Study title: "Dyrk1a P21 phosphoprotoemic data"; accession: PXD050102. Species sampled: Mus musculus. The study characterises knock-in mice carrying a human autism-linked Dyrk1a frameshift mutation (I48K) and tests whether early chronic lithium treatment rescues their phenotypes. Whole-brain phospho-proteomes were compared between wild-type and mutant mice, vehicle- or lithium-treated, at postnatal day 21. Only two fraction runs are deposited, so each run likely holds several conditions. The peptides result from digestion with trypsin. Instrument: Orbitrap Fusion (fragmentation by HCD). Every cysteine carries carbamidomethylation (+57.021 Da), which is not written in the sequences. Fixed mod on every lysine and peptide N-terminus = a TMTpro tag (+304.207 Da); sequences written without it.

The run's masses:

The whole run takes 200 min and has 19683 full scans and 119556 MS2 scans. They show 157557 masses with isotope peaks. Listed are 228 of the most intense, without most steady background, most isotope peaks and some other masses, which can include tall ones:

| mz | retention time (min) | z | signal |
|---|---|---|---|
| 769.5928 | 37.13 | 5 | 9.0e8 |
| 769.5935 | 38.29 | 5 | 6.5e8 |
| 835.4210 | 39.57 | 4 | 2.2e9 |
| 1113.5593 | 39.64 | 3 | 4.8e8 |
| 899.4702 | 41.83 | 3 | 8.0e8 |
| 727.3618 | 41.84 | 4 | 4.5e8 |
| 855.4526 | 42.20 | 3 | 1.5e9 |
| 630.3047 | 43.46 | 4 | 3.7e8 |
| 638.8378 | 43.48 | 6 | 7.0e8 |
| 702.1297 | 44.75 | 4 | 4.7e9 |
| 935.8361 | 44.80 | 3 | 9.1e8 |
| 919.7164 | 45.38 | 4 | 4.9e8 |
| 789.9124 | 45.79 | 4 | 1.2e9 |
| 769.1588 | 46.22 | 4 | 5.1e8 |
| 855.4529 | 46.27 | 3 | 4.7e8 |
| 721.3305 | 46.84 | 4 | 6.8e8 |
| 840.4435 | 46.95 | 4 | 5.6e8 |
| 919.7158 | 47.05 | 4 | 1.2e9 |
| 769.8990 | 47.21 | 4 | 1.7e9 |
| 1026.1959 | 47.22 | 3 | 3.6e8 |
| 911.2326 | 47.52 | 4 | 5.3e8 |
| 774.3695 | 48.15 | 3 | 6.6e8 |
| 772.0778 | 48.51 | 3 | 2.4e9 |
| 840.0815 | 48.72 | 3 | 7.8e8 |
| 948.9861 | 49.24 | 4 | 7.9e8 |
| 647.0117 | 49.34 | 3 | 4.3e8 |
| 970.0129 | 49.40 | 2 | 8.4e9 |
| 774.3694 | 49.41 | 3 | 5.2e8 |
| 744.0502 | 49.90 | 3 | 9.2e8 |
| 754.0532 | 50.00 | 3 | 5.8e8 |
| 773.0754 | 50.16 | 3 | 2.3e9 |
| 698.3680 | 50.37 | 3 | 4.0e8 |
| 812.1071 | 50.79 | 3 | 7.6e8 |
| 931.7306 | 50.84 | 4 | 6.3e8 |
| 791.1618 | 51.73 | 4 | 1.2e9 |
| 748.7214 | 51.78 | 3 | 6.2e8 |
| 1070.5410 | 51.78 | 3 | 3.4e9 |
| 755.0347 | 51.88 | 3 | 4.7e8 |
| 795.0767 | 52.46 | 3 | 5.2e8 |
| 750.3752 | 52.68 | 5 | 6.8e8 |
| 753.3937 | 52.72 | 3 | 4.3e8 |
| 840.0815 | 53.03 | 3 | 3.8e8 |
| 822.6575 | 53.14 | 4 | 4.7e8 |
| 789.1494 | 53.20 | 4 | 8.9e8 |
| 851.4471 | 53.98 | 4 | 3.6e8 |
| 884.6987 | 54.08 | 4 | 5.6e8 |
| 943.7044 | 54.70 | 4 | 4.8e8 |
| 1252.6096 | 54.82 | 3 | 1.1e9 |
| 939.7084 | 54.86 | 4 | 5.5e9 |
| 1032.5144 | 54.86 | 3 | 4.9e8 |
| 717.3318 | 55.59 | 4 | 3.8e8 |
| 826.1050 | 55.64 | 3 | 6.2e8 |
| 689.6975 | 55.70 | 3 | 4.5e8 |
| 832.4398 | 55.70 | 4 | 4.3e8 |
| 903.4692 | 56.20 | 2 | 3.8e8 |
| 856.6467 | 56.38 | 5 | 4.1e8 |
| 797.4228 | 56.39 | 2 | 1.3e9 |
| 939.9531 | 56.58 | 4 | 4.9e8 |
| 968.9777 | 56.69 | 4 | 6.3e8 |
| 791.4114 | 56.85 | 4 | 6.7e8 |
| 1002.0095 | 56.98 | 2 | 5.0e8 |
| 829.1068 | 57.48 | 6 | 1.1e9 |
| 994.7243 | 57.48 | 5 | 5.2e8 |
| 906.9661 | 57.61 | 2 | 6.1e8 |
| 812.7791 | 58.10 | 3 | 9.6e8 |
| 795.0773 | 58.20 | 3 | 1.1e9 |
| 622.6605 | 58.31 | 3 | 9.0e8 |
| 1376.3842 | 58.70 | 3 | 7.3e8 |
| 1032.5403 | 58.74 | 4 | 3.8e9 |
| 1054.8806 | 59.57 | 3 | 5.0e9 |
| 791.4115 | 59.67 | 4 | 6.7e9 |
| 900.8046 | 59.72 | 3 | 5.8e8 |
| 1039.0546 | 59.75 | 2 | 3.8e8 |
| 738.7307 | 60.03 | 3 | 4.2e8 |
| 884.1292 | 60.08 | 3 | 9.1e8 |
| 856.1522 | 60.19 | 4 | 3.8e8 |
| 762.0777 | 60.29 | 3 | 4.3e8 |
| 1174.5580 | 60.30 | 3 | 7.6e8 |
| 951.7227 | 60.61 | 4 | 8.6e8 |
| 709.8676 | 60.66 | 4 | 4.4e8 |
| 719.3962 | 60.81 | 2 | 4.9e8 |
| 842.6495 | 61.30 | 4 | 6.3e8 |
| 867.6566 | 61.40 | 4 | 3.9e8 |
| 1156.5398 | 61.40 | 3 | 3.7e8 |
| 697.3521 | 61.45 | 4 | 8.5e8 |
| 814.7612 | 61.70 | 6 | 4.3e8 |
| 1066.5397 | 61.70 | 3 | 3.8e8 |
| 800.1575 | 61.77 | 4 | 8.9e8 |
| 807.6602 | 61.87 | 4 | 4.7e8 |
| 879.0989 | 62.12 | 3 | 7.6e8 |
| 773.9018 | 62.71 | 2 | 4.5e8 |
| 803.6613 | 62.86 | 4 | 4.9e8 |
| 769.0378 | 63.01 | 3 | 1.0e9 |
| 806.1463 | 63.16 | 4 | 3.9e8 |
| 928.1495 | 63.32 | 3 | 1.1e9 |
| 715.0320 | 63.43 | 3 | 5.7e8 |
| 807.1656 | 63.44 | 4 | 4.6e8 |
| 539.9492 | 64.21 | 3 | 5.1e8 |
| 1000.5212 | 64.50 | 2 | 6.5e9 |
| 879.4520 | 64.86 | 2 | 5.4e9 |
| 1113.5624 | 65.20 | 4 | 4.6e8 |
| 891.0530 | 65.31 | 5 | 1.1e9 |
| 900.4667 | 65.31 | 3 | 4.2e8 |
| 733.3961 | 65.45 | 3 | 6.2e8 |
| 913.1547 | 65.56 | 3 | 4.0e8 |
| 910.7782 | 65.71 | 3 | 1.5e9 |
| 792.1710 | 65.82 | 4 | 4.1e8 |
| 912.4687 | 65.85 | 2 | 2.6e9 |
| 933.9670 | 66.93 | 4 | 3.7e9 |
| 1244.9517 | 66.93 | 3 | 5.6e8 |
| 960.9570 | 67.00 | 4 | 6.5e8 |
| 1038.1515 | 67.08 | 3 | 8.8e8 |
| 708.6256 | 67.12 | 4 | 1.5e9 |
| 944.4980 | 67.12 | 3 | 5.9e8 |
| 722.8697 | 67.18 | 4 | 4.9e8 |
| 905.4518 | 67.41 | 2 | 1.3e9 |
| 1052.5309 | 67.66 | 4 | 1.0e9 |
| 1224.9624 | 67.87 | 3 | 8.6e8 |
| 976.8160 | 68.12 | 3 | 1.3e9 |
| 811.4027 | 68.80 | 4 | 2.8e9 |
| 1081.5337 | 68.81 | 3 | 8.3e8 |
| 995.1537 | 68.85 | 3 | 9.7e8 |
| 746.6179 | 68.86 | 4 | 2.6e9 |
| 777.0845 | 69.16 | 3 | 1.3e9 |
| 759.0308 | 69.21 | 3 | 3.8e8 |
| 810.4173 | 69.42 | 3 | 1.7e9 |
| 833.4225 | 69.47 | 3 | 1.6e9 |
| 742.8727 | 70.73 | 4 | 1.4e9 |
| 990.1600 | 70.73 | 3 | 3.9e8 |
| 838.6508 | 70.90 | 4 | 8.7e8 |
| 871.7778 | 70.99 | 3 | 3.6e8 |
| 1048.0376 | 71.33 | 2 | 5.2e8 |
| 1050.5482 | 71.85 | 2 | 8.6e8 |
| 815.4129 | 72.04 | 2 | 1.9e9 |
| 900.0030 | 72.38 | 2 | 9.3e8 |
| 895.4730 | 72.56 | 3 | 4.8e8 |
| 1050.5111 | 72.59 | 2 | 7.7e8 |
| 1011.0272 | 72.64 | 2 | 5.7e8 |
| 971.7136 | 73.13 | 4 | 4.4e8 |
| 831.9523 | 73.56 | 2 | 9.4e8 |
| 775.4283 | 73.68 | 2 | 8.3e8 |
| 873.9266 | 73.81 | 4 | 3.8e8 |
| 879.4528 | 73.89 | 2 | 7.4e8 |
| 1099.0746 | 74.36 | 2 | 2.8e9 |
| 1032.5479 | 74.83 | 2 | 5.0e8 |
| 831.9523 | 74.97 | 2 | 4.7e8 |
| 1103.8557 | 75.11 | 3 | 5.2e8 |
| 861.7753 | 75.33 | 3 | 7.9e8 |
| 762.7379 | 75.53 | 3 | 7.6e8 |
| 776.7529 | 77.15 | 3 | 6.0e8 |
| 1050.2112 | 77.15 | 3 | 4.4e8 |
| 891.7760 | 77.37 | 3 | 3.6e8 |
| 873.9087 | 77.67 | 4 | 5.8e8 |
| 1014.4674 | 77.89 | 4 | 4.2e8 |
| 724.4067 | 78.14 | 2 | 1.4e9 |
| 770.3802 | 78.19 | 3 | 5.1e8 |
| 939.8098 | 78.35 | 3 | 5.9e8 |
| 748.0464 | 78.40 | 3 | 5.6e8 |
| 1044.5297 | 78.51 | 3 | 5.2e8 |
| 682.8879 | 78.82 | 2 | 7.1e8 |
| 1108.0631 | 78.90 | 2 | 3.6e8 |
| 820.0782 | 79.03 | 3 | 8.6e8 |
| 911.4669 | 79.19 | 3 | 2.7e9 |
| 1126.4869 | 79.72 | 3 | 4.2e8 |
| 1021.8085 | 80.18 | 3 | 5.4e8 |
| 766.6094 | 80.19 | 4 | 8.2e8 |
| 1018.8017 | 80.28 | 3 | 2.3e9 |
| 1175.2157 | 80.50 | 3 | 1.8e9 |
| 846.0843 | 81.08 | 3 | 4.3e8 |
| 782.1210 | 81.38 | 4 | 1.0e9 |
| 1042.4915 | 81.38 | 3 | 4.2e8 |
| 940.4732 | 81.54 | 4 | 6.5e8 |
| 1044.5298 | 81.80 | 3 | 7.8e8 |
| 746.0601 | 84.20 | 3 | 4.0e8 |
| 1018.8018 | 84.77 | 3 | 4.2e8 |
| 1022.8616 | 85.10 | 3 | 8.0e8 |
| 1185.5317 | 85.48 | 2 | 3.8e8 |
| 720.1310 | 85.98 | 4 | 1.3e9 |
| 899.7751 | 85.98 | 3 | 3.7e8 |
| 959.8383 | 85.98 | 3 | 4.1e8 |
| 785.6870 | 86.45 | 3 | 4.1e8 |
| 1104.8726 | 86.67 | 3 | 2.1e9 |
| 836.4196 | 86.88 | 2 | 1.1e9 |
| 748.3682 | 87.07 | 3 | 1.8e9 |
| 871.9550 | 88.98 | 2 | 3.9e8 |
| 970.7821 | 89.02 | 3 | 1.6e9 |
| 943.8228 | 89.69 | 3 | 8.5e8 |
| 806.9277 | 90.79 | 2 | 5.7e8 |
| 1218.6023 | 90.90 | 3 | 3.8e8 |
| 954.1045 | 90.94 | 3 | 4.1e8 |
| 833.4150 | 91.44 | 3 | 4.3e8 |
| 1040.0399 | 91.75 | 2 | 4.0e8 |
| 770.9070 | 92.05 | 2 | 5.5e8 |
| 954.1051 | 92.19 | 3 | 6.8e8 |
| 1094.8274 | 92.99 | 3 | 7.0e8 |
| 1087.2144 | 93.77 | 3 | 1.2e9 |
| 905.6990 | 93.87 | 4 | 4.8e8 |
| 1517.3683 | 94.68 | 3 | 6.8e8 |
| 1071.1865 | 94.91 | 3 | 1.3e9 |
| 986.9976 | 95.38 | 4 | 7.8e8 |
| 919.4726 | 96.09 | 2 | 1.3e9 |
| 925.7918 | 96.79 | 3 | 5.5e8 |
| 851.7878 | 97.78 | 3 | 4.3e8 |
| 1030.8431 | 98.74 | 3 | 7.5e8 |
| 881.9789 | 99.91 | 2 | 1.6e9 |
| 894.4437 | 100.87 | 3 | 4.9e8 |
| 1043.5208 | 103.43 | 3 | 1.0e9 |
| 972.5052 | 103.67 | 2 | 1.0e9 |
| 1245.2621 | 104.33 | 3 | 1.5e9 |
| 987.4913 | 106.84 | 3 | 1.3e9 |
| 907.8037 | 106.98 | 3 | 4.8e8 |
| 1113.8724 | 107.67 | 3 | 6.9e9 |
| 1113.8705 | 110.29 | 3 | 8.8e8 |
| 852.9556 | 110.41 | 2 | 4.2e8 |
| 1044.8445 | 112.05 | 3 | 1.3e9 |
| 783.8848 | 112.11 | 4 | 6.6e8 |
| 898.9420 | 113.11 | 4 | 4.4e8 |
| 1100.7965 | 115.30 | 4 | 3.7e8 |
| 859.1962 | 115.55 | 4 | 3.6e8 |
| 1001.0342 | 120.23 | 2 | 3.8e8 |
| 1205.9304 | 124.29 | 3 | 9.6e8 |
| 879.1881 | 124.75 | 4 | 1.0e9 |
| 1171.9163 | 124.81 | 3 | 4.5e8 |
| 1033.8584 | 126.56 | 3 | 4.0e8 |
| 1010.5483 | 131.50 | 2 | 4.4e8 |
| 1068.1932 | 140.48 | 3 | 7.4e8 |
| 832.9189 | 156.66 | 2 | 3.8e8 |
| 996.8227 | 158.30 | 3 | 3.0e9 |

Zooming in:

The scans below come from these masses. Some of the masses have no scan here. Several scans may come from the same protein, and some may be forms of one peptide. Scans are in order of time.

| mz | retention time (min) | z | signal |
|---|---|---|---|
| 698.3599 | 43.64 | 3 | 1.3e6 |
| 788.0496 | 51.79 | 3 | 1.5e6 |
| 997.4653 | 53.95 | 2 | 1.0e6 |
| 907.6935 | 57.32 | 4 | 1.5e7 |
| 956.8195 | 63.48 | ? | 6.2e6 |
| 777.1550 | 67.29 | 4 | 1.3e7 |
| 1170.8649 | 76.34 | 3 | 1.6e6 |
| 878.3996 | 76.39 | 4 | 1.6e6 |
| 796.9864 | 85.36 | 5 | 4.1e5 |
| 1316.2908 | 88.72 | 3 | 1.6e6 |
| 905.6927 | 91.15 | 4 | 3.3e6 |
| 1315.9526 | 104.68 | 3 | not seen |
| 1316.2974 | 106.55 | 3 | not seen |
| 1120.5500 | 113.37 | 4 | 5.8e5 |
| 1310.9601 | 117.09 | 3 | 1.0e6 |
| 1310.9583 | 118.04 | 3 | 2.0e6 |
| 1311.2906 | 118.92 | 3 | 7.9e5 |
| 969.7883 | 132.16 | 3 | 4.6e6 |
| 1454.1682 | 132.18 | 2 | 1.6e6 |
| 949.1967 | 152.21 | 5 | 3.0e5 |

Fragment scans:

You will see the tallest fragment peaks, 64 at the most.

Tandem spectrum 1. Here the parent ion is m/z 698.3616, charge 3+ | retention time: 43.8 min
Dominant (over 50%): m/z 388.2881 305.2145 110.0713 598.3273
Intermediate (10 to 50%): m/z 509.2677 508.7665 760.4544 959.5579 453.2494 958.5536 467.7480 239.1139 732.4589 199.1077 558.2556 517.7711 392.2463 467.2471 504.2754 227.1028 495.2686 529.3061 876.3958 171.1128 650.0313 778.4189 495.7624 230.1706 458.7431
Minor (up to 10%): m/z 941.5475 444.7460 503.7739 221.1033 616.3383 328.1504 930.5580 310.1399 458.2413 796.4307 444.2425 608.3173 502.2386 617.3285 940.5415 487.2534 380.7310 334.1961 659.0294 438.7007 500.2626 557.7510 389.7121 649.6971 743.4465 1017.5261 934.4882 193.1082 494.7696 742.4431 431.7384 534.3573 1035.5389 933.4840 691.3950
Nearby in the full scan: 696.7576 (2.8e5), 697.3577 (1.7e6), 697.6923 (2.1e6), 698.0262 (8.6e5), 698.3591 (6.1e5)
Peak identities: none
Proposed peptide: no peptide assigned

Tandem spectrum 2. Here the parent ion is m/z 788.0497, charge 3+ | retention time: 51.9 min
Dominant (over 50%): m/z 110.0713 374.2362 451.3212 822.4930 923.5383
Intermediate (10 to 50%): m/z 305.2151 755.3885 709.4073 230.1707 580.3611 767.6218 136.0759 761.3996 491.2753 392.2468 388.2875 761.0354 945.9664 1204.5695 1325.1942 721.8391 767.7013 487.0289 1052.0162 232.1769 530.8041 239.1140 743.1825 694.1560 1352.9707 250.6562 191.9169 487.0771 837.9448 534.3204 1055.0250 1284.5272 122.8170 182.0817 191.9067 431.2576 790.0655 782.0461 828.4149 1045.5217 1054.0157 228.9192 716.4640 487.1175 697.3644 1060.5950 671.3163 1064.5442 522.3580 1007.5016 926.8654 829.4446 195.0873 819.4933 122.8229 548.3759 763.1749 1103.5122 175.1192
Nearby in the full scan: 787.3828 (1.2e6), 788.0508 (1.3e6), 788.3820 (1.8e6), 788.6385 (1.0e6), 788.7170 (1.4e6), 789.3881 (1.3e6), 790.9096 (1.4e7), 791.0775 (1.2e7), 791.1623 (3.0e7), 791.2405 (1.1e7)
Peak identities: [(451.32, "y1 +K"), (580.36, "y2 +E"), (709.41, "y3 +E"), (822.49, "y4 +L"), (923.54, "y5 +T"), (1060.60, "y6 +H"), (530.80, "y6++"), (945.97, "y14++"), (1103.51, "b8-H3PO4"), (1204.57, "b9-H3PO4"), (1284.53, "b9-H2O"), (671.32, "b10-H3PO4++"), (721.84, "b11-H3PO4++"), (755.39, "parent-H3PO4+++"), (782.05, "parent-H2O+++"), (110.07, "imm(H)"), (305.22, "tag ion")]
Proposed peptide: S[Phospho]PSESAEETHTLEEK
Match confidence: 70%
Alternatives: SPS[Phospho]ESAEETHTLEEK 20%; SPSES[Phospho]AEETHTLEEK 10%
Localization is not certain.

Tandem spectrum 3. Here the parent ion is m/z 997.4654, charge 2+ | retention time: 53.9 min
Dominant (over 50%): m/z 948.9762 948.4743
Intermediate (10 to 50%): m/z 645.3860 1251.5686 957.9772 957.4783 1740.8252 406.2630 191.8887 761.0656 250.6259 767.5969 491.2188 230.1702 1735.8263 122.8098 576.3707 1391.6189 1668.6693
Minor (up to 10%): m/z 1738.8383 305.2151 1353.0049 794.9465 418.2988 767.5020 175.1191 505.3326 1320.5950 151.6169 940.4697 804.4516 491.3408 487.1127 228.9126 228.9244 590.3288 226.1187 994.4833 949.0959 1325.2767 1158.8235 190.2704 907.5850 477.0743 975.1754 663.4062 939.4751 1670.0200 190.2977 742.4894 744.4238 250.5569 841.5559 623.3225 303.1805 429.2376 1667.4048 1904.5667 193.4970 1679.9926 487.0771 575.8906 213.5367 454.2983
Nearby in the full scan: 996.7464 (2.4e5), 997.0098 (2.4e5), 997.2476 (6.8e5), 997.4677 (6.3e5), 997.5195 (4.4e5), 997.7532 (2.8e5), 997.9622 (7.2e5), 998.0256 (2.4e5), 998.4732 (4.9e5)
Peak identities: [(175.12, "y1 +R"), (303.18, "y2 +Q"), (590.33, "y5 +SLS"), (994.48, "y9"), (1251.57, "y11 +PC"), (406.26, "b1 +T"), (505.33, "b2 +V"), (576.37, "b3 +A"), (1320.60, "y12-H3PO4"), (1391.62, "y13-H3PO4"), (645.39, "b4-H3PO4"), (948.47, "parent-H3PO4++"), (305.22, "tag ion"), (948.98, "parent-H3PO4++ M+1")]
Proposed peptide: TVAS[Phospho]PCSSTESLSQR
Match confidence: 99%

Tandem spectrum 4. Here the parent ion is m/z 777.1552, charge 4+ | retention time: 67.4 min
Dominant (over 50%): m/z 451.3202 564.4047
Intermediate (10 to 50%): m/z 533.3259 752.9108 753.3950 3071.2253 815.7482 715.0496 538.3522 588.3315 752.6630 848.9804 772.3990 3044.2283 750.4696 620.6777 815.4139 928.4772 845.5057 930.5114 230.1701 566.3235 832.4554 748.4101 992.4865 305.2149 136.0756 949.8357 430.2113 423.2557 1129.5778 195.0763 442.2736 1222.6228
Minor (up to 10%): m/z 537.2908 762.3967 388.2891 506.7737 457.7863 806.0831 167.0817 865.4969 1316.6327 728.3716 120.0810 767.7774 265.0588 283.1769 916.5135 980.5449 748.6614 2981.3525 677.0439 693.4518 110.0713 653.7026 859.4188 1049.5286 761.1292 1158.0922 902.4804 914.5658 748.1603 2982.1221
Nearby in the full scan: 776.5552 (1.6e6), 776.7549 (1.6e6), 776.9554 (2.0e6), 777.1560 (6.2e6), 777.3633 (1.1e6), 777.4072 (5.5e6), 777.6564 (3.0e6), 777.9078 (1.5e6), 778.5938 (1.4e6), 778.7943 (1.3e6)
Peak identities: [(451.32, "y1 +K"), (564.40, "y2 +L"), (693.45, "y3 +E"), (750.47, "y4 +G"), (865.50, "y5 +D"), (848.98, "b9++"), (566.32, "b9+++"), (930.51, "b10++ +Y"), (620.68, "b10+++"), (653.70, "b11+++ +V"), (1129.58, "b14-H3PO4++"), (1158.09, "b15-H3PO4++"), (1222.62, "b16-H3PO4++"), (752.66, "parent-H3PO4++++"), (136.08, "imm(Y)"), (305.21, "tag ion"), (752.91, "parent-H3PO4++++ M+1")]
Proposed peptide: AKPVRDEYEYVS[Phospho]DDGELK
Match confidence: 90%

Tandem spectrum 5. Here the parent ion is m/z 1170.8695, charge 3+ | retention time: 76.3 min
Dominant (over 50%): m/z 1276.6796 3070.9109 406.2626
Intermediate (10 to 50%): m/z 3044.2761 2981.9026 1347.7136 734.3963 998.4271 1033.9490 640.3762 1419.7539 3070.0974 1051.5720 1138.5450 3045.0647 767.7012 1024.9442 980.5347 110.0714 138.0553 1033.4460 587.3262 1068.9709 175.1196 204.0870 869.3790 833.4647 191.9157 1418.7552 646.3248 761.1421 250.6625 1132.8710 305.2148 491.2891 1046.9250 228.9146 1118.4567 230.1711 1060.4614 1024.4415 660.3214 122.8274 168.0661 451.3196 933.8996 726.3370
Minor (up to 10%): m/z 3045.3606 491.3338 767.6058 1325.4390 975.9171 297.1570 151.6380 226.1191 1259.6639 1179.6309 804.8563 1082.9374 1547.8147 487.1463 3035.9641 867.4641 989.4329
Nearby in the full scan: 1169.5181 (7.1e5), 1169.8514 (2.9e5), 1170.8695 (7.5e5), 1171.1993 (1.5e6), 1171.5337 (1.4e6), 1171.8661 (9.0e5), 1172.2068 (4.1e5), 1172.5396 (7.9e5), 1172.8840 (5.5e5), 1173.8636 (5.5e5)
Peak identities: [(175.12, "y1 +R"), (587.33, "y5"), (734.40, "y6 +F"), (833.46, "y7 +V"), (980.53, "y8 +F"), (1051.57, "y9 +A"), (1179.63, "y10 +Q"), (1276.68, "y11 +P"), (1347.71, "y12 +A"), (1418.76, "y13 +A"), (406.26, "b1 +T"), (640.38, "b3 +PH"), (1046.93, "b15++"), (1259.66, "y11-NH3"), (867.46, "b6-H3PO4"), (660.32, "b10-H3PO4++"), (804.86, "b12-H3PO4++"), (869.38, "b13-H3PO4++"), (933.90, "b14-H3PO4++"), (1033.45, "b16-H3PO4++"), (1068.97, "b17-H3PO4++"), (226.12, "PQ internal"), (297.16, "APQ internal"), (110.07, "imm(H)"), (305.21, "tag ion"), (1033.95, "b16-H3PO4++ M+1"), (1419.75, "y13 M+1")]
Proposed peptide: TPHGTS[Phospho]EEGHCEEEQAAPQAFVFGQNLR
Match confidence: 70%
Alternatives: TPHGT[Phospho]SEEGHCEEEQAAPQAFVFGQNLR 30%
Localization is not certain.

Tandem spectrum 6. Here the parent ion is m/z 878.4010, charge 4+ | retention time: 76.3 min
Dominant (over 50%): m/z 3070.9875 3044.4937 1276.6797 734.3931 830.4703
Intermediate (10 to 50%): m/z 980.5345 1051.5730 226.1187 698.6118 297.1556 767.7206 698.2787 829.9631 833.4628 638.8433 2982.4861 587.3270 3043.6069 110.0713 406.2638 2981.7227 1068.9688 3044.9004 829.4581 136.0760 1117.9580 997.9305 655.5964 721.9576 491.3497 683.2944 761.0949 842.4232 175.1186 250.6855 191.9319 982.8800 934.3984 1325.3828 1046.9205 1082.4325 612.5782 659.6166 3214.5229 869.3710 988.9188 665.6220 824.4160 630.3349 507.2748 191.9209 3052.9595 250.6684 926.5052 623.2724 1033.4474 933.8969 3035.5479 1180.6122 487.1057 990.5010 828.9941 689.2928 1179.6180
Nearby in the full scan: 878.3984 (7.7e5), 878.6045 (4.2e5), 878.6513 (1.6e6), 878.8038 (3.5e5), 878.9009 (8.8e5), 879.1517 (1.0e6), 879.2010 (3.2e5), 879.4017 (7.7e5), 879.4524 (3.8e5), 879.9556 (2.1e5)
Peak identities: [(175.12, "y1 +R"), (587.33, "y5"), (734.39, "y6 +F"), (833.46, "y7 +V"), (980.53, "y8 +F"), (1051.57, "y9 +A"), (1179.62, "y10 +Q"), (1276.68, "y11 +P"), (638.84, "y11++"), (406.26, "b1 +T"), (612.58, "b13+++"), (982.88, "b14++ +E"), (655.60, "b14+++"), (1046.92, "b15++ +Q"), (698.28, "b15+++"), (1082.43, "b16++ +A"), (721.96, "b16+++"), (1117.96, "b17++ +A"), (630.33, "y11-NH3++"), (869.37, "b13-H3PO4++"), (933.90, "b14-H3PO4++"), (997.93, "b15-H3PO4++"), (1033.45, "b16-H3PO4++"), (1068.97, "b17-H3PO4++"), (226.12, "PQ internal"), (297.16, "APQ internal"), (110.07, "imm(H)"), (698.61, "b15+++ M+1"), (934.40, "b14-H3PO4++ M+1"), (1180.61, "y10 M+1")]
Proposed peptide: TPHGTS[Phospho]EEGHCEEEQAAPQAFVFGQNLR
Match confidence: 45%
Alternatives: TPHGT[Phospho]SEEGHCEEEQAAPQAFVFGQNLR 40%
Localization is not certain.

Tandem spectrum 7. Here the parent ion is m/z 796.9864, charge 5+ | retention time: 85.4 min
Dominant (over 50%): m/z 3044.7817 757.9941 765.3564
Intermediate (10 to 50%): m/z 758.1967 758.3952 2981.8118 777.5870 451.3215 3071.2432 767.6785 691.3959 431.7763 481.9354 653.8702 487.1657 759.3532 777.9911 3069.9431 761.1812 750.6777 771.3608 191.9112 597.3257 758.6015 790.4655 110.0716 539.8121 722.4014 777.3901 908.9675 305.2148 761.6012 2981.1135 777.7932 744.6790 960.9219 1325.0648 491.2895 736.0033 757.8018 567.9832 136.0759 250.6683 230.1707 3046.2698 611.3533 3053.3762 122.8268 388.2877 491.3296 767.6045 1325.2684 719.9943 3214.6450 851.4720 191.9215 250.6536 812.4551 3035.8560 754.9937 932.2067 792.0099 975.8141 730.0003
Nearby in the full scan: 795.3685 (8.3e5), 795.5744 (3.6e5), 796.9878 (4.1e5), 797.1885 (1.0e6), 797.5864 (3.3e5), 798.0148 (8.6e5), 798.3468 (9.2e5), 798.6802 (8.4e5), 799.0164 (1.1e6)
Peak identities: [(431.78, "y5++"), (539.81, "y7++ +TD"), (597.33, "y8++ +D"), (653.87, "y9++ +I"), (722.40, "y10++ +H"), (481.94, "y10+++"), (691.40, "b4"), (790.47, "b5 +V"), (777.39, "parent-H3PO4^5"), (110.07, "imm(H)"), (136.08, "imm(Y)"), (305.21, "tag ion"), (777.59, "parent-H3PO4^5 M+1"), (777.79, "parent-H3PO4^5 M+2"), (777.99, "parent-H3PO4^5 M+3")]
Proposed peptide: LDSAVY[Phospho]KS[Phospho]DDSSDEGSLHIDTDTKPGR
Match confidence: 10%
Alternatives: LDSAVYKSDDS[Phospho]S[Phospho]DEGSLHIDTDTKPGR 10%; LDSAVYKS[Phospho]DDSS[Phospho]DEGSLHIDTDTKPGR 10%; LDSAVYKS[Phospho]DDS[Phospho]SDEGSLHIDTDTKPGR 10%
Localization is not certain.

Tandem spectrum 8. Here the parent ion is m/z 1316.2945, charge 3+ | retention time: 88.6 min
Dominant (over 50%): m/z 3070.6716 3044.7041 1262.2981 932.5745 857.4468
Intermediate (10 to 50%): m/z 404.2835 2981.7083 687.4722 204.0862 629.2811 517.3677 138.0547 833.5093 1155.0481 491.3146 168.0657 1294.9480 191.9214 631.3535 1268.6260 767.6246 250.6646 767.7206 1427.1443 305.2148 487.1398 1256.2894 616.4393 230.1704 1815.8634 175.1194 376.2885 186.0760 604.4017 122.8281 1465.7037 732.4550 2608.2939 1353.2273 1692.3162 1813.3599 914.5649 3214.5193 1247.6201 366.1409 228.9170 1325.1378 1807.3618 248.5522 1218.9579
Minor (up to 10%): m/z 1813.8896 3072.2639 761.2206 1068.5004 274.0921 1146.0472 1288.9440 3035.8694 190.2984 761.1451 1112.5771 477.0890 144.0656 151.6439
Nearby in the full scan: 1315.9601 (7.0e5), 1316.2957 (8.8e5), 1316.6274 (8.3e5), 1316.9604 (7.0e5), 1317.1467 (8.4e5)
Peak identities: [(175.12, "y1 +R"), (631.35, "y5"), (857.45, "y7 +PE"), (404.28, "b1 +V"), (517.37, "b2 +L"), (604.40, "b3 +S"), (732.46, "b4 +Q"), (833.51, "b5 +T"), (932.57, "b6 +V"), (1112.58, "y10-H3PO4"), (914.56, "b6-H2O"), (376.29, "a1"), (305.21, "tag ion")]
Proposed peptide: VLSQTVPSSGTNGVSM[Oxidation]PADCTGPATSVS[Phospho]PENLTQR selected as M+1
Match confidence: 65%
Alternatives: VLSQTVPSSGTNGVSM[Oxidation]PADCTGPATS[Phospho]VSPENLTQR selected as M+1 15%
Localization is not certain.

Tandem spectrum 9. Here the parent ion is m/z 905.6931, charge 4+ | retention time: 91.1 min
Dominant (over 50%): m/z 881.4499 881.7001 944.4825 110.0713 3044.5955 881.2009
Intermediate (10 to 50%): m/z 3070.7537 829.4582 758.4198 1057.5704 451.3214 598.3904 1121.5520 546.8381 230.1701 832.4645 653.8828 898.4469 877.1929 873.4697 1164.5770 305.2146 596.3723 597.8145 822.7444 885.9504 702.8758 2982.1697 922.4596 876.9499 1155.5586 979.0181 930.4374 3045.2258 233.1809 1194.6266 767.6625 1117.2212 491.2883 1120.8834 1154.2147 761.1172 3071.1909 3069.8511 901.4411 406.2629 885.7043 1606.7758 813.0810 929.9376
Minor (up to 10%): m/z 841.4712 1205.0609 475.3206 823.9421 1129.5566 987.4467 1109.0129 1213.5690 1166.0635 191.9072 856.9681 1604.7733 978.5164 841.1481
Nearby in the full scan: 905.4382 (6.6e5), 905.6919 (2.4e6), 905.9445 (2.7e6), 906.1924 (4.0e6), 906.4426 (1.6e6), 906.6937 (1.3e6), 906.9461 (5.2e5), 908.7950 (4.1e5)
Peak identities: [(451.32, "y1 +K"), (598.39, "y2 +F"), (758.42, "y3 +C"), (829.46, "y4 +A"), (944.48, "y5 +D"), (1057.57, "y6 +L"), (1194.63, "y7 +H"), (597.81, "y7++"), (929.94, "y12++"), (987.45, "y13++ +D"), (406.26, "b1 +T"), (702.88, "b7++"), (823.94, "b9++ +LE"), (881.45, "b10++ +D"), (1213.57, "b15++"), (546.84, "b5-H3PO4++"), (596.37, "b6-H3PO4++"), (653.88, "b7-H3PO4++"), (832.46, "b10-H3PO4++"), (978.52, "b12-H3PO4++"), (1164.58, "b15-H3PO4++"), (1205.06, "b15-NH3++"), (881.20, "parent-H3PO4++++"), (901.44, "parent-NH3++++"), (110.07, "imm(H)"), (305.21, "tag ion"), (930.44, "y12++ M+1"), (979.02, "b12-H3PO4++ M+1")]
Proposed peptide: TAKNS[Phospho]VDLEDYEEQDHLDACFK
Match confidence: 95%

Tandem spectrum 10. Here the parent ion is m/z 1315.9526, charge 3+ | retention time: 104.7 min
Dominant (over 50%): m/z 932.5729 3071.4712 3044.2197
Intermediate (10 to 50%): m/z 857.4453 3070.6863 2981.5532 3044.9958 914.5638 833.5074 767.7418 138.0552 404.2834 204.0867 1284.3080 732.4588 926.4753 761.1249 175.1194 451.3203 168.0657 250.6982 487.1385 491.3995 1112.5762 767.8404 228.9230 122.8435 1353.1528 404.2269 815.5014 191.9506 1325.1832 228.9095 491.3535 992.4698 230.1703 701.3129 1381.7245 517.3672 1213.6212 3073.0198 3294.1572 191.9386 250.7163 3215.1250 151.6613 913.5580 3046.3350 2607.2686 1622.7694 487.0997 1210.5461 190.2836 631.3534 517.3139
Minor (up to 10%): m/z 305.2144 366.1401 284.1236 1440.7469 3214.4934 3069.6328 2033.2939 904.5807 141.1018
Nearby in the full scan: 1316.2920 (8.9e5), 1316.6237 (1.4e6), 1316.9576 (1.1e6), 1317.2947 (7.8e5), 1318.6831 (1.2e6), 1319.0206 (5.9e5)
Peak identities: [(175.12, "y1 +R"), (404.23, "y3 +TQ"), (517.31, "y4 +L"), (631.35, "y5 +N"), (857.45, "y7 +PE"), (1210.55, "y10 +SVS[Phospho]"), (404.28, "b1 +V"), (517.37, "b2 +L"), (732.46, "b4 +SQ"), (833.51, "b5 +T"), (932.57, "b6 +V"), (926.48, "y8-H3PO4"), (1112.58, "y10-H3PO4"), (1213.62, "y11-H3PO4"), (815.50, "b5-H2O"), (914.56, "b6-H2O"), (904.58, "a6"), (284.12, "PAD internal"), (305.21, "tag ion")]
Proposed peptide: VLSQTVPSSGTNGVSM[Oxidation]PADCTGPATSVS[Phospho]PENLTQR
Match confidence: 90%

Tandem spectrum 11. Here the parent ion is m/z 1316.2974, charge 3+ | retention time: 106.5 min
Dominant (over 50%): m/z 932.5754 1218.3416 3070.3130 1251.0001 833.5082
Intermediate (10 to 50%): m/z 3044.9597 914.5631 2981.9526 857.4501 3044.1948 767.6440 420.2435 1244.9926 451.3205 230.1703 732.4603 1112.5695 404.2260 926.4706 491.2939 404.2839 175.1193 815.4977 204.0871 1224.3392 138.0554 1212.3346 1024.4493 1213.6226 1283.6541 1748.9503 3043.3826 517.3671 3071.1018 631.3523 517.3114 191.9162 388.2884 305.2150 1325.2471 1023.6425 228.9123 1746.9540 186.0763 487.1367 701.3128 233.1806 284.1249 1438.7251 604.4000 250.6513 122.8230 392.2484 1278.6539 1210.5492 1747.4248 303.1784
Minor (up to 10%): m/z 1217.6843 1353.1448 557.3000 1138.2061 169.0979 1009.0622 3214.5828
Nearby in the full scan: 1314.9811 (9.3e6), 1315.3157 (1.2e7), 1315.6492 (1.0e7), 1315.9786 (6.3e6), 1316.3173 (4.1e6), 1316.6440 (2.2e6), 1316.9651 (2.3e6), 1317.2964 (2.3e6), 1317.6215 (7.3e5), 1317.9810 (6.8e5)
Peak identities: [(175.12, "y1 +R"), (303.18, "y2 +Q"), (404.23, "y3 +T"), (517.31, "y4 +L"), (631.35, "y5 +N"), (857.45, "y7 +PE"), (1024.45, "y8 +S[Phospho]"), (1210.55, "y10 +SV"), (404.28, "b1 +V"), (517.37, "b2 +L"), (604.40, "b3 +S"), (732.46, "b4 +Q"), (833.51, "b5 +T"), (932.58, "b6 +V"), (926.47, "y8-H3PO4"), (1112.57, "y10-H3PO4"), (1213.62, "y11-H3PO4"), (1438.73, "y14-H3PO4"), (815.50, "b5-H2O"), (914.56, "b6-H2O"), (284.12, "PAD internal"), (305.22, "tag ion")]
Proposed peptide: VLSQTVPSSGTNGVSM[Oxidation]PADCTGPATSVS[Phospho]PENLTQR selected as M+1
Match confidence: 55%
Alternatives: VLSQTVPSSGTN[Deamidated]GVSM[Oxidation]PADCTGPATSVS[Phospho]PENLTQR 30%
Either deamidation, or the instrument picked a heavier isotope.

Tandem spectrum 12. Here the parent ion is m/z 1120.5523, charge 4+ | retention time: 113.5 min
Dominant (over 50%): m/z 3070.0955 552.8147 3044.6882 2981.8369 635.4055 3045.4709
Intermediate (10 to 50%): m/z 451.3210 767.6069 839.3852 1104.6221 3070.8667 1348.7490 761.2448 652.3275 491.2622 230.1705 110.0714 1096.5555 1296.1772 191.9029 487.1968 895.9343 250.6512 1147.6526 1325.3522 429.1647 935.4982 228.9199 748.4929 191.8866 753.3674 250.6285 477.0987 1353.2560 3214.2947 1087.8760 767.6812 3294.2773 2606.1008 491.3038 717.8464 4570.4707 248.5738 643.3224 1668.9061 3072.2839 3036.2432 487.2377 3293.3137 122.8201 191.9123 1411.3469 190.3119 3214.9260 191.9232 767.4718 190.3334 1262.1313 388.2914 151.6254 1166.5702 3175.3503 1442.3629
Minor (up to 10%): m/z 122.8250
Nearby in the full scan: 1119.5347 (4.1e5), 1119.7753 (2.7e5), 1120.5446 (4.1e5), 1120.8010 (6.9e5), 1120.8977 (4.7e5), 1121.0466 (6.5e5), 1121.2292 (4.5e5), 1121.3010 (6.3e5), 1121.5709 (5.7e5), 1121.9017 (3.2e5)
Peak identities: [(451.32, "y1 +K"), (635.41, "y3 +PS"), (748.49, "y4 +L"), (3045.47, "y22"), (935.50, "b6"), (1166.57, "b9 +GSS"), (652.33, "b10++ +H"), (717.85, "b11++ +M"), (753.37, "b12++ +A"), (839.39, "b14++ +GD"), (895.93, "b15++ +L"), (1296.18, "y18-H3PO4++"), (643.32, "b10-H2O++"), (110.07, "imm(H)")]
Proposed peptide: VESLSDGSSHMAGDLPS[Phospho]DEDEGEDDKLNILPSK
Match confidence: 90%

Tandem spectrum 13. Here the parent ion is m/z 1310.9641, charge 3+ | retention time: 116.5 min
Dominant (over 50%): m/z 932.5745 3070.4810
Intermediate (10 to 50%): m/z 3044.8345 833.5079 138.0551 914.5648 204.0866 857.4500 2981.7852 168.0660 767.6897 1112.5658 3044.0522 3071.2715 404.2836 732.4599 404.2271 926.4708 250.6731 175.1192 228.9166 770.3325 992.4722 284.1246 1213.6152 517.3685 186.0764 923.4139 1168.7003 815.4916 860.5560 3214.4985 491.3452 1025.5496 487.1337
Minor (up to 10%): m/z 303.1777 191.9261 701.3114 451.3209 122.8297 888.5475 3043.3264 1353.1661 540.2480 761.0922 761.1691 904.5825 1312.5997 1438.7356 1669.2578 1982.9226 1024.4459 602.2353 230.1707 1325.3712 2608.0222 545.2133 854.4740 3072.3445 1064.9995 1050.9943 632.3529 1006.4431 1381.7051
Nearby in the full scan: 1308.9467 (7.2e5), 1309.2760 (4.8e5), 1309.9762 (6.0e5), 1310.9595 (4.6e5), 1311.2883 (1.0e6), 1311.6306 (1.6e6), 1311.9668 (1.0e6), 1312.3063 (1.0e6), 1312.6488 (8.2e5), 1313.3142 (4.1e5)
Peak identities: [(175.12, "y1 +R"), (303.18, "y2 +Q"), (404.23, "y3 +T"), (857.45, "y7"), (1024.45, "y8 +S[Phospho]"), (404.28, "b1 +V"), (517.37, "b2 +L"), (732.46, "b4 +SQ"), (833.51, "b5 +T"), (932.57, "b6 +V"), (926.47, "y8-H3PO4"), (1006.44, "y8-H2O"), (1025.55, "y9-H3PO4"), (1112.57, "y10-H3PO4"), (1213.62, "y11-H3PO4"), (1381.71, "y13-H3PO4"), (1438.74, "y14-H3PO4"), (1982.92, "y19-H3PO4"), (815.49, "b5-H2O"), (914.56, "b6-H2O"), (904.58, "a6"), (284.12, "PAD internal")]
Proposed peptide: VLSQTVPSSGTNGVSMPADCTGPATSVS[Phospho]PENLTQR selected as M+1
Match confidence: 55%
Alternatives: VLSQTVPSSGTN[Deamidated]GVSMPADCTGPATSVS[Phospho]PENLTQR 35%
Either deamidation, or the instrument picked a heavier isotope.

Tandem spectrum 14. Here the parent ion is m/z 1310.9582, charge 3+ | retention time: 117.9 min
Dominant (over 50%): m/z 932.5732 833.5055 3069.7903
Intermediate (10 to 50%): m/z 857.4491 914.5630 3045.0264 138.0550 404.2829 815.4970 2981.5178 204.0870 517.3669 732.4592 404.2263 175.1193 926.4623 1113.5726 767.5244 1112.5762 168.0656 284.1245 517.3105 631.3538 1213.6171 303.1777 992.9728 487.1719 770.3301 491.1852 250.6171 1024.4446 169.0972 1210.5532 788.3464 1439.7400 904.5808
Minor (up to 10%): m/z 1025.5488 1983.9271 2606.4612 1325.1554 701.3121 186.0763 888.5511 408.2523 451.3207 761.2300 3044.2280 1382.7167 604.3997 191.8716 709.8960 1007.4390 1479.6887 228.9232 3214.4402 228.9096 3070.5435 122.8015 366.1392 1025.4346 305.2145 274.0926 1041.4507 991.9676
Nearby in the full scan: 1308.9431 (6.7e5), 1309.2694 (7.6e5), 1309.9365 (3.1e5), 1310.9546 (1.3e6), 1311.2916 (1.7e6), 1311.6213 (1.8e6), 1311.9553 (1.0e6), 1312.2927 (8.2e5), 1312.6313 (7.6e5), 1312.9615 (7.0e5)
Peak identities: [(175.12, "y1 +R"), (303.18, "y2 +Q"), (404.23, "y3 +T"), (517.31, "y4 +L"), (631.35, "y5 +N"), (857.45, "y7 +PE"), (1024.44, "y8 +S[Phospho]"), (1210.55, "y10 +SV"), (1479.69, "y13 +PAT"), (404.28, "b1 +V"), (517.37, "b2 +L"), (604.40, "b3 +S"), (732.46, "b4 +Q"), (833.51, "b5 +T"), (932.57, "b6 +V"), (926.46, "y8-H3PO4"), (1025.55, "y9-H3PO4"), (1112.58, "y10-H3PO4"), (1213.62, "y11-H3PO4"), (991.97, "y19-H3PO4++"), (815.50, "b5-H2O"), (914.56, "b6-H2O"), (904.58, "a6"), (169.10, "PA internal"), (284.12, "PAD internal"), (305.21, "tag ion"), (1113.57, "y10-H3PO4 M+1")]
Proposed peptide: VLSQTVPSSGTN[Deamidated]GVSMPADCTGPATSVS[Phospho]PENLTQR
Match confidence: 45%
Alternatives: VLSQTVPSSGTNGVSMPADCTGPATSVS[Phospho]PENLTQR selected as M+1 40%
Either deamidation, or the instrument picked a heavier isotope.

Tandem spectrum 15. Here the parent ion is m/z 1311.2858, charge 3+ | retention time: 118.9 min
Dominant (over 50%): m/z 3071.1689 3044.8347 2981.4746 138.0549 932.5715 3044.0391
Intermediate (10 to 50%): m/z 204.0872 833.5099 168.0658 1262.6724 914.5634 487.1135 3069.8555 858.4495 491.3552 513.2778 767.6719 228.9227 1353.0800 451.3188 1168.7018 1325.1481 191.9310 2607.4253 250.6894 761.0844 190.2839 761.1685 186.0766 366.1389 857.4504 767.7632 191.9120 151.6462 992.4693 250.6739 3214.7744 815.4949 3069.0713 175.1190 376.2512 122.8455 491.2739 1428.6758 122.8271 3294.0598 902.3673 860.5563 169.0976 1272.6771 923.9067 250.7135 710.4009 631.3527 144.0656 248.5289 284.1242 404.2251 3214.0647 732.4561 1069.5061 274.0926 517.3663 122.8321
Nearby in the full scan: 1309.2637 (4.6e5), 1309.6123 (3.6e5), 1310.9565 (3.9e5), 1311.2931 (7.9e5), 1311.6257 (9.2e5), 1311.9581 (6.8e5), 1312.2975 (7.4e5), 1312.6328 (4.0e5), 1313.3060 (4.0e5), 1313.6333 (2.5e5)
Peak identities: [(175.12, "y1 +R"), (404.23, "y3 +TQ"), (631.35, "y5 +NL"), (857.45, "y7 +PE"), (517.37, "b2 +VL"), (732.46, "b4 +SQ"), (833.51, "b5 +T"), (932.57, "b6 +V"), (513.28, "y9-H2O++"), (815.49, "b5-H2O"), (914.56, "b6-H2O"), (858.45, "y7 M+1")]
Proposed peptide: VLSQTVPS[Phospho]SGTN[Deamidated]GVSMPADCTGPATSVSPENLTQR selected as M+1
Match confidence: 25%
Alternatives: VLSQTVPSSGTNGVSMPADCTGPATSVS[Phospho]PENLTQR selected as M+2 15%; VLSQTVPS[Phospho]SGTNGVSMPADCTGPATSVSPENLTQR selected as M+2 5%

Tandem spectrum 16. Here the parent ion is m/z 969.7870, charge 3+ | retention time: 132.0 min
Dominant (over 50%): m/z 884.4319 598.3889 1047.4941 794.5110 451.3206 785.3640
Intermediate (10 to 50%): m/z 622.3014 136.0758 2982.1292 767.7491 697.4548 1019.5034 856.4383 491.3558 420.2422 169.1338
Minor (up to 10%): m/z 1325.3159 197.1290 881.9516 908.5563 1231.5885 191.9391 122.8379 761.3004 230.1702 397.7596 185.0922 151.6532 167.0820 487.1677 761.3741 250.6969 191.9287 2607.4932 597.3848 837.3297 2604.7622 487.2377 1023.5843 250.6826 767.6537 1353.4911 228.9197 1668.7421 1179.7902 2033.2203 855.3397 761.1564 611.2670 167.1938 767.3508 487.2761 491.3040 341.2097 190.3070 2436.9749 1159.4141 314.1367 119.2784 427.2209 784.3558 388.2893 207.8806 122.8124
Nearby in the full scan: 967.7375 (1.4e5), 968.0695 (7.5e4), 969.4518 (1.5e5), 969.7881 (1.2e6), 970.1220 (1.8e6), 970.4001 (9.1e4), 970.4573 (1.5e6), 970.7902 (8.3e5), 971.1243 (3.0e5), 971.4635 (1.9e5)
Peak identities: [(451.32, "y1 +K"), (598.39, "y2 +F"), (697.45, "y3 +V"), (794.51, "y4 +P"), (397.76, "y4++"), (908.56, "y5 +N"), (1023.58, "y6 +D"), (420.24, "b1 +D"), (622.30, "b3 +SD"), (785.36, "b4 +Y"), (884.43, "b5 +V"), (1047.49, "b6 +Y"), (1231.59, "b8 +PS"), (881.95, "y13-H3PO4++"), (767.35, "b4-H2O"), (856.44, "a5"), (1019.50, "a6"), (167.08, "PS-H2O internal"), (169.13, "PV-CO internal"), (185.09, "PS internal"), (197.13, "PV internal"), (427.22, "PSLE internal"), (136.08, "imm(Y)")]
Proposed peptide: DSDYVYPSLES[Phospho]DEDNPVFK
Match confidence: 90%
Alternatives: DSDYVYPS[Phospho]LESDEDNPVFK 10%
Localization is not certain.

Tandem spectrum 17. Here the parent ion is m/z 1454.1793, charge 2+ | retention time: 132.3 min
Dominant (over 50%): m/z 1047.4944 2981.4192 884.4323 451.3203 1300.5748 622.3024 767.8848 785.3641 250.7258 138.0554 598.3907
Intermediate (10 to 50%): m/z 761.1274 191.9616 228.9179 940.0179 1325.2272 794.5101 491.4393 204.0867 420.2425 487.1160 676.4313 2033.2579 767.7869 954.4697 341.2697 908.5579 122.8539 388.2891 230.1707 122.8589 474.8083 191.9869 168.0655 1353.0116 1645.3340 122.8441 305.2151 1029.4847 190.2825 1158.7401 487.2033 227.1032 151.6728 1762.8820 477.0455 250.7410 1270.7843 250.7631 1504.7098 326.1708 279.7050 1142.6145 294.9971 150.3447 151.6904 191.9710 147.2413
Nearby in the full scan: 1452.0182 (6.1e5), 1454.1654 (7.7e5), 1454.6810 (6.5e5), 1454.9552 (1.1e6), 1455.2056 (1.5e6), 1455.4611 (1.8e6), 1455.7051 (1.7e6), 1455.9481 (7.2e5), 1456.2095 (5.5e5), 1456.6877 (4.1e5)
The same neutral mass as scan 16, in a different charge state and at about the same time. Recurring here: scan 16's b3, b4, b5, b6, y1, y2, y4 and y5.
Peak identities: [(451.32, "y1 +K"), (598.39, "y2 +F"), (794.51, "y4 +PV"), (908.56, "y5 +N"), (420.24, "b1 +D"), (622.30, "b3 +SD"), (785.36, "b4 +Y"), (884.43, "b5 +V"), (1047.49, "b6 +Y"), (1762.88, "y13-H3PO4"), (1029.48, "b6-H2O"), (305.22, "tag ion")]
Proposed peptide: DSDYVYPSLES[Phospho]DEDNPVFK
Match confidence: 55%
Alternatives: DSDYVYPS[Phospho]LESDEDNPVFK 45%
Localization is not certain.

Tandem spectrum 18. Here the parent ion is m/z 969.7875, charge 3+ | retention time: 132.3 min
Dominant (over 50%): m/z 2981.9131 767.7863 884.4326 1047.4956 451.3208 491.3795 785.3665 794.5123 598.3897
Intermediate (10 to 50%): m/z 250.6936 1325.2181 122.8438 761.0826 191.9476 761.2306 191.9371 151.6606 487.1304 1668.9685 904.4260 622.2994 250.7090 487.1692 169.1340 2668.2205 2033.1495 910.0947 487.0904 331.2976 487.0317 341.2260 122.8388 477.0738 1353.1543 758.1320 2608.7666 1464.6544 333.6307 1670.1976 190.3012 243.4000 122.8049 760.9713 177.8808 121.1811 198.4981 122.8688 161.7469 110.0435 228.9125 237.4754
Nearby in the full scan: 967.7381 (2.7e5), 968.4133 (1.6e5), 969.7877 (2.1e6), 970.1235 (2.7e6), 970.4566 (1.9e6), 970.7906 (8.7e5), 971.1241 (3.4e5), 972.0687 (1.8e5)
The same precursor as scan 16 and at about the same time. A modification may sit on another residue here, which would move the fragments between the two sites. Shared peaks include that scan's b3, b4, b5, b6, y1, y2 and y4.
Peak identities: [(451.32, "y1 +K"), (598.39, "y2 +F"), (794.51, "y4 +PV"), (622.30, "b3 +DSD"), (785.37, "b4 +Y"), (884.43, "b5 +V"), (1047.50, "b6 +Y")]
Proposed peptide: DSDYVYPS[Phospho]LESDEDNPVFK
Match confidence: 55%
Alternatives: DSDYVYPSLES[Phospho]DEDNPVFK 35%
Localization is not certain.

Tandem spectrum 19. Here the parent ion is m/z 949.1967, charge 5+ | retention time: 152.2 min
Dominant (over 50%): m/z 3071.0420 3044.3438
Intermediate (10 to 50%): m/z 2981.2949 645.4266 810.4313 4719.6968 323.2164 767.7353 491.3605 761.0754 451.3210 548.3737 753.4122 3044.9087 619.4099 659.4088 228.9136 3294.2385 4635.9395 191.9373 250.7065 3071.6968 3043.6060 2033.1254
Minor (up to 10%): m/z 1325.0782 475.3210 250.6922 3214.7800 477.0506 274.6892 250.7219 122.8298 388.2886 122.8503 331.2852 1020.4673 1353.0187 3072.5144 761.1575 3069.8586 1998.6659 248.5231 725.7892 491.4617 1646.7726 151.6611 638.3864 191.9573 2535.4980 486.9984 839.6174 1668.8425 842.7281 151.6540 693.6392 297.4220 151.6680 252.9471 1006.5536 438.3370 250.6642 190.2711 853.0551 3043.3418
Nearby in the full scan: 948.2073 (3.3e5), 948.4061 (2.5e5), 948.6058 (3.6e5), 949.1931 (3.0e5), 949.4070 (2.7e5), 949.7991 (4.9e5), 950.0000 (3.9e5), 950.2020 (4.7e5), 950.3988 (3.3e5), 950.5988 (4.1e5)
Peak identities: none
Proposed peptide: unassigned

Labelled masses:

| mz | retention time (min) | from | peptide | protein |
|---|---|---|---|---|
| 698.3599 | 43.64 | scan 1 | unknown | - |
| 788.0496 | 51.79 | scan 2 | S[Phospho]PSESAEETHTLEEK (site uncertain) | Ranbp3 |
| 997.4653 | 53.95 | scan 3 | TVAS[Phospho]PCSSTESLSQR | Zbtb18 |
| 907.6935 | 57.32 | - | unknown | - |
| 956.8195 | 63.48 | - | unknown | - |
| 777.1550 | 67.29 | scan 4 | AKPVRDEYEYVS[Phospho]DDGELK | Phf2 |
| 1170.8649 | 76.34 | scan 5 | TPHGTS[Phospho]EEGHCEEEQAAPQAFVFGQNLR (site uncertain) | Ranbp3 |
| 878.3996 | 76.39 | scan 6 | TPHGTS[Phospho]EEGHCEEEQAAPQAFVFGQNLR (site uncertain) | Ranbp3 |
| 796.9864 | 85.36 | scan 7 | LDSAVY[Phospho]KS[Phospho]DDSSDEGSLHIDTDTKPGR (only a guess) | Phf2, if the peptide is right |
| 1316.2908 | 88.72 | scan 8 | VLSQTVPSSGTNGVSM[Oxidation]PADCTGPATSVS[Phospho]PENLTQR selected as M+1 (uncertain) | Ranbp3, if the peptide is right |
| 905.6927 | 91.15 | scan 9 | TAKNS[Phospho]VDLEDYEEQDHLDACFK | Phf2 |
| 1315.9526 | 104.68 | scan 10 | VLSQTVPSSGTNGVSM[Oxidation]PADCTGPATSVS[Phospho]PENLTQR | Ranbp3 |
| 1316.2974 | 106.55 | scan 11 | VLSQTVPSSGTNGVSM[Oxidation]PADCTGPATSVS[Phospho]PENLTQR selected as M+1 (uncertain) | Ranbp3 |
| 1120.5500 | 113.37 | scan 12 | VESLSDGSSHMAGDLPS[Phospho]DEDEGEDDKLNILPSK | Zbtb18 |
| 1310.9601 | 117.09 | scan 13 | VLSQTVPSSGTNGVSMPADCTGPATSVS[Phospho]PENLTQR selected as M+1 (uncertain) | Ranbp3 |
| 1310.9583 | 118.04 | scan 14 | VLSQTVPSSGTN[Deamidated]GVSMPADCTGPATSVS[Phospho]PENLTQR (uncertain) | Ranbp3 |
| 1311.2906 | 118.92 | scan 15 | VLSQTVPS[Phospho]SGTN[Deamidated]GVSMPADCTGPATSVSPENLTQR selected as M+1 (only a guess) | Ranbp3, if the peptide is right |
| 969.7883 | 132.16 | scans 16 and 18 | DSDYVYPSLES[Phospho]DEDNPVFK (site uncertain) | Phf2 |
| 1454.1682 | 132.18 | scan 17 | DSDYVYPSLES[Phospho]DEDNPVFK (site uncertain) | Phf2 |
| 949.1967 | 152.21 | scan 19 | unknown | - |

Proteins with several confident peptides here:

- Scans 2, 5, 6, 10, 11, 13 and 14: 3 peptides of Ran-binding protein 3 (Ranbp3, Q9CT10). These scans cover residues 111-160 and 165-192 of its 491 residues. Scans 8 and 15 may belong here too.
- Scans 3 and 12: 2 peptides of Zinc finger and BTB domain-containing protein 18 (Zbtb18, Q9WUK6). These scans cover residues 141-173 and 211-225 of its 522 residues.
- Scans 4, 9, 16, 17 and 18: 3 peptides of Lysine-specific demethylase PHF2 (Phf2, Q9WTU0). These scans cover residues 666-683 and 844-884 of its 1096 residues. Scan 7 may belong here too.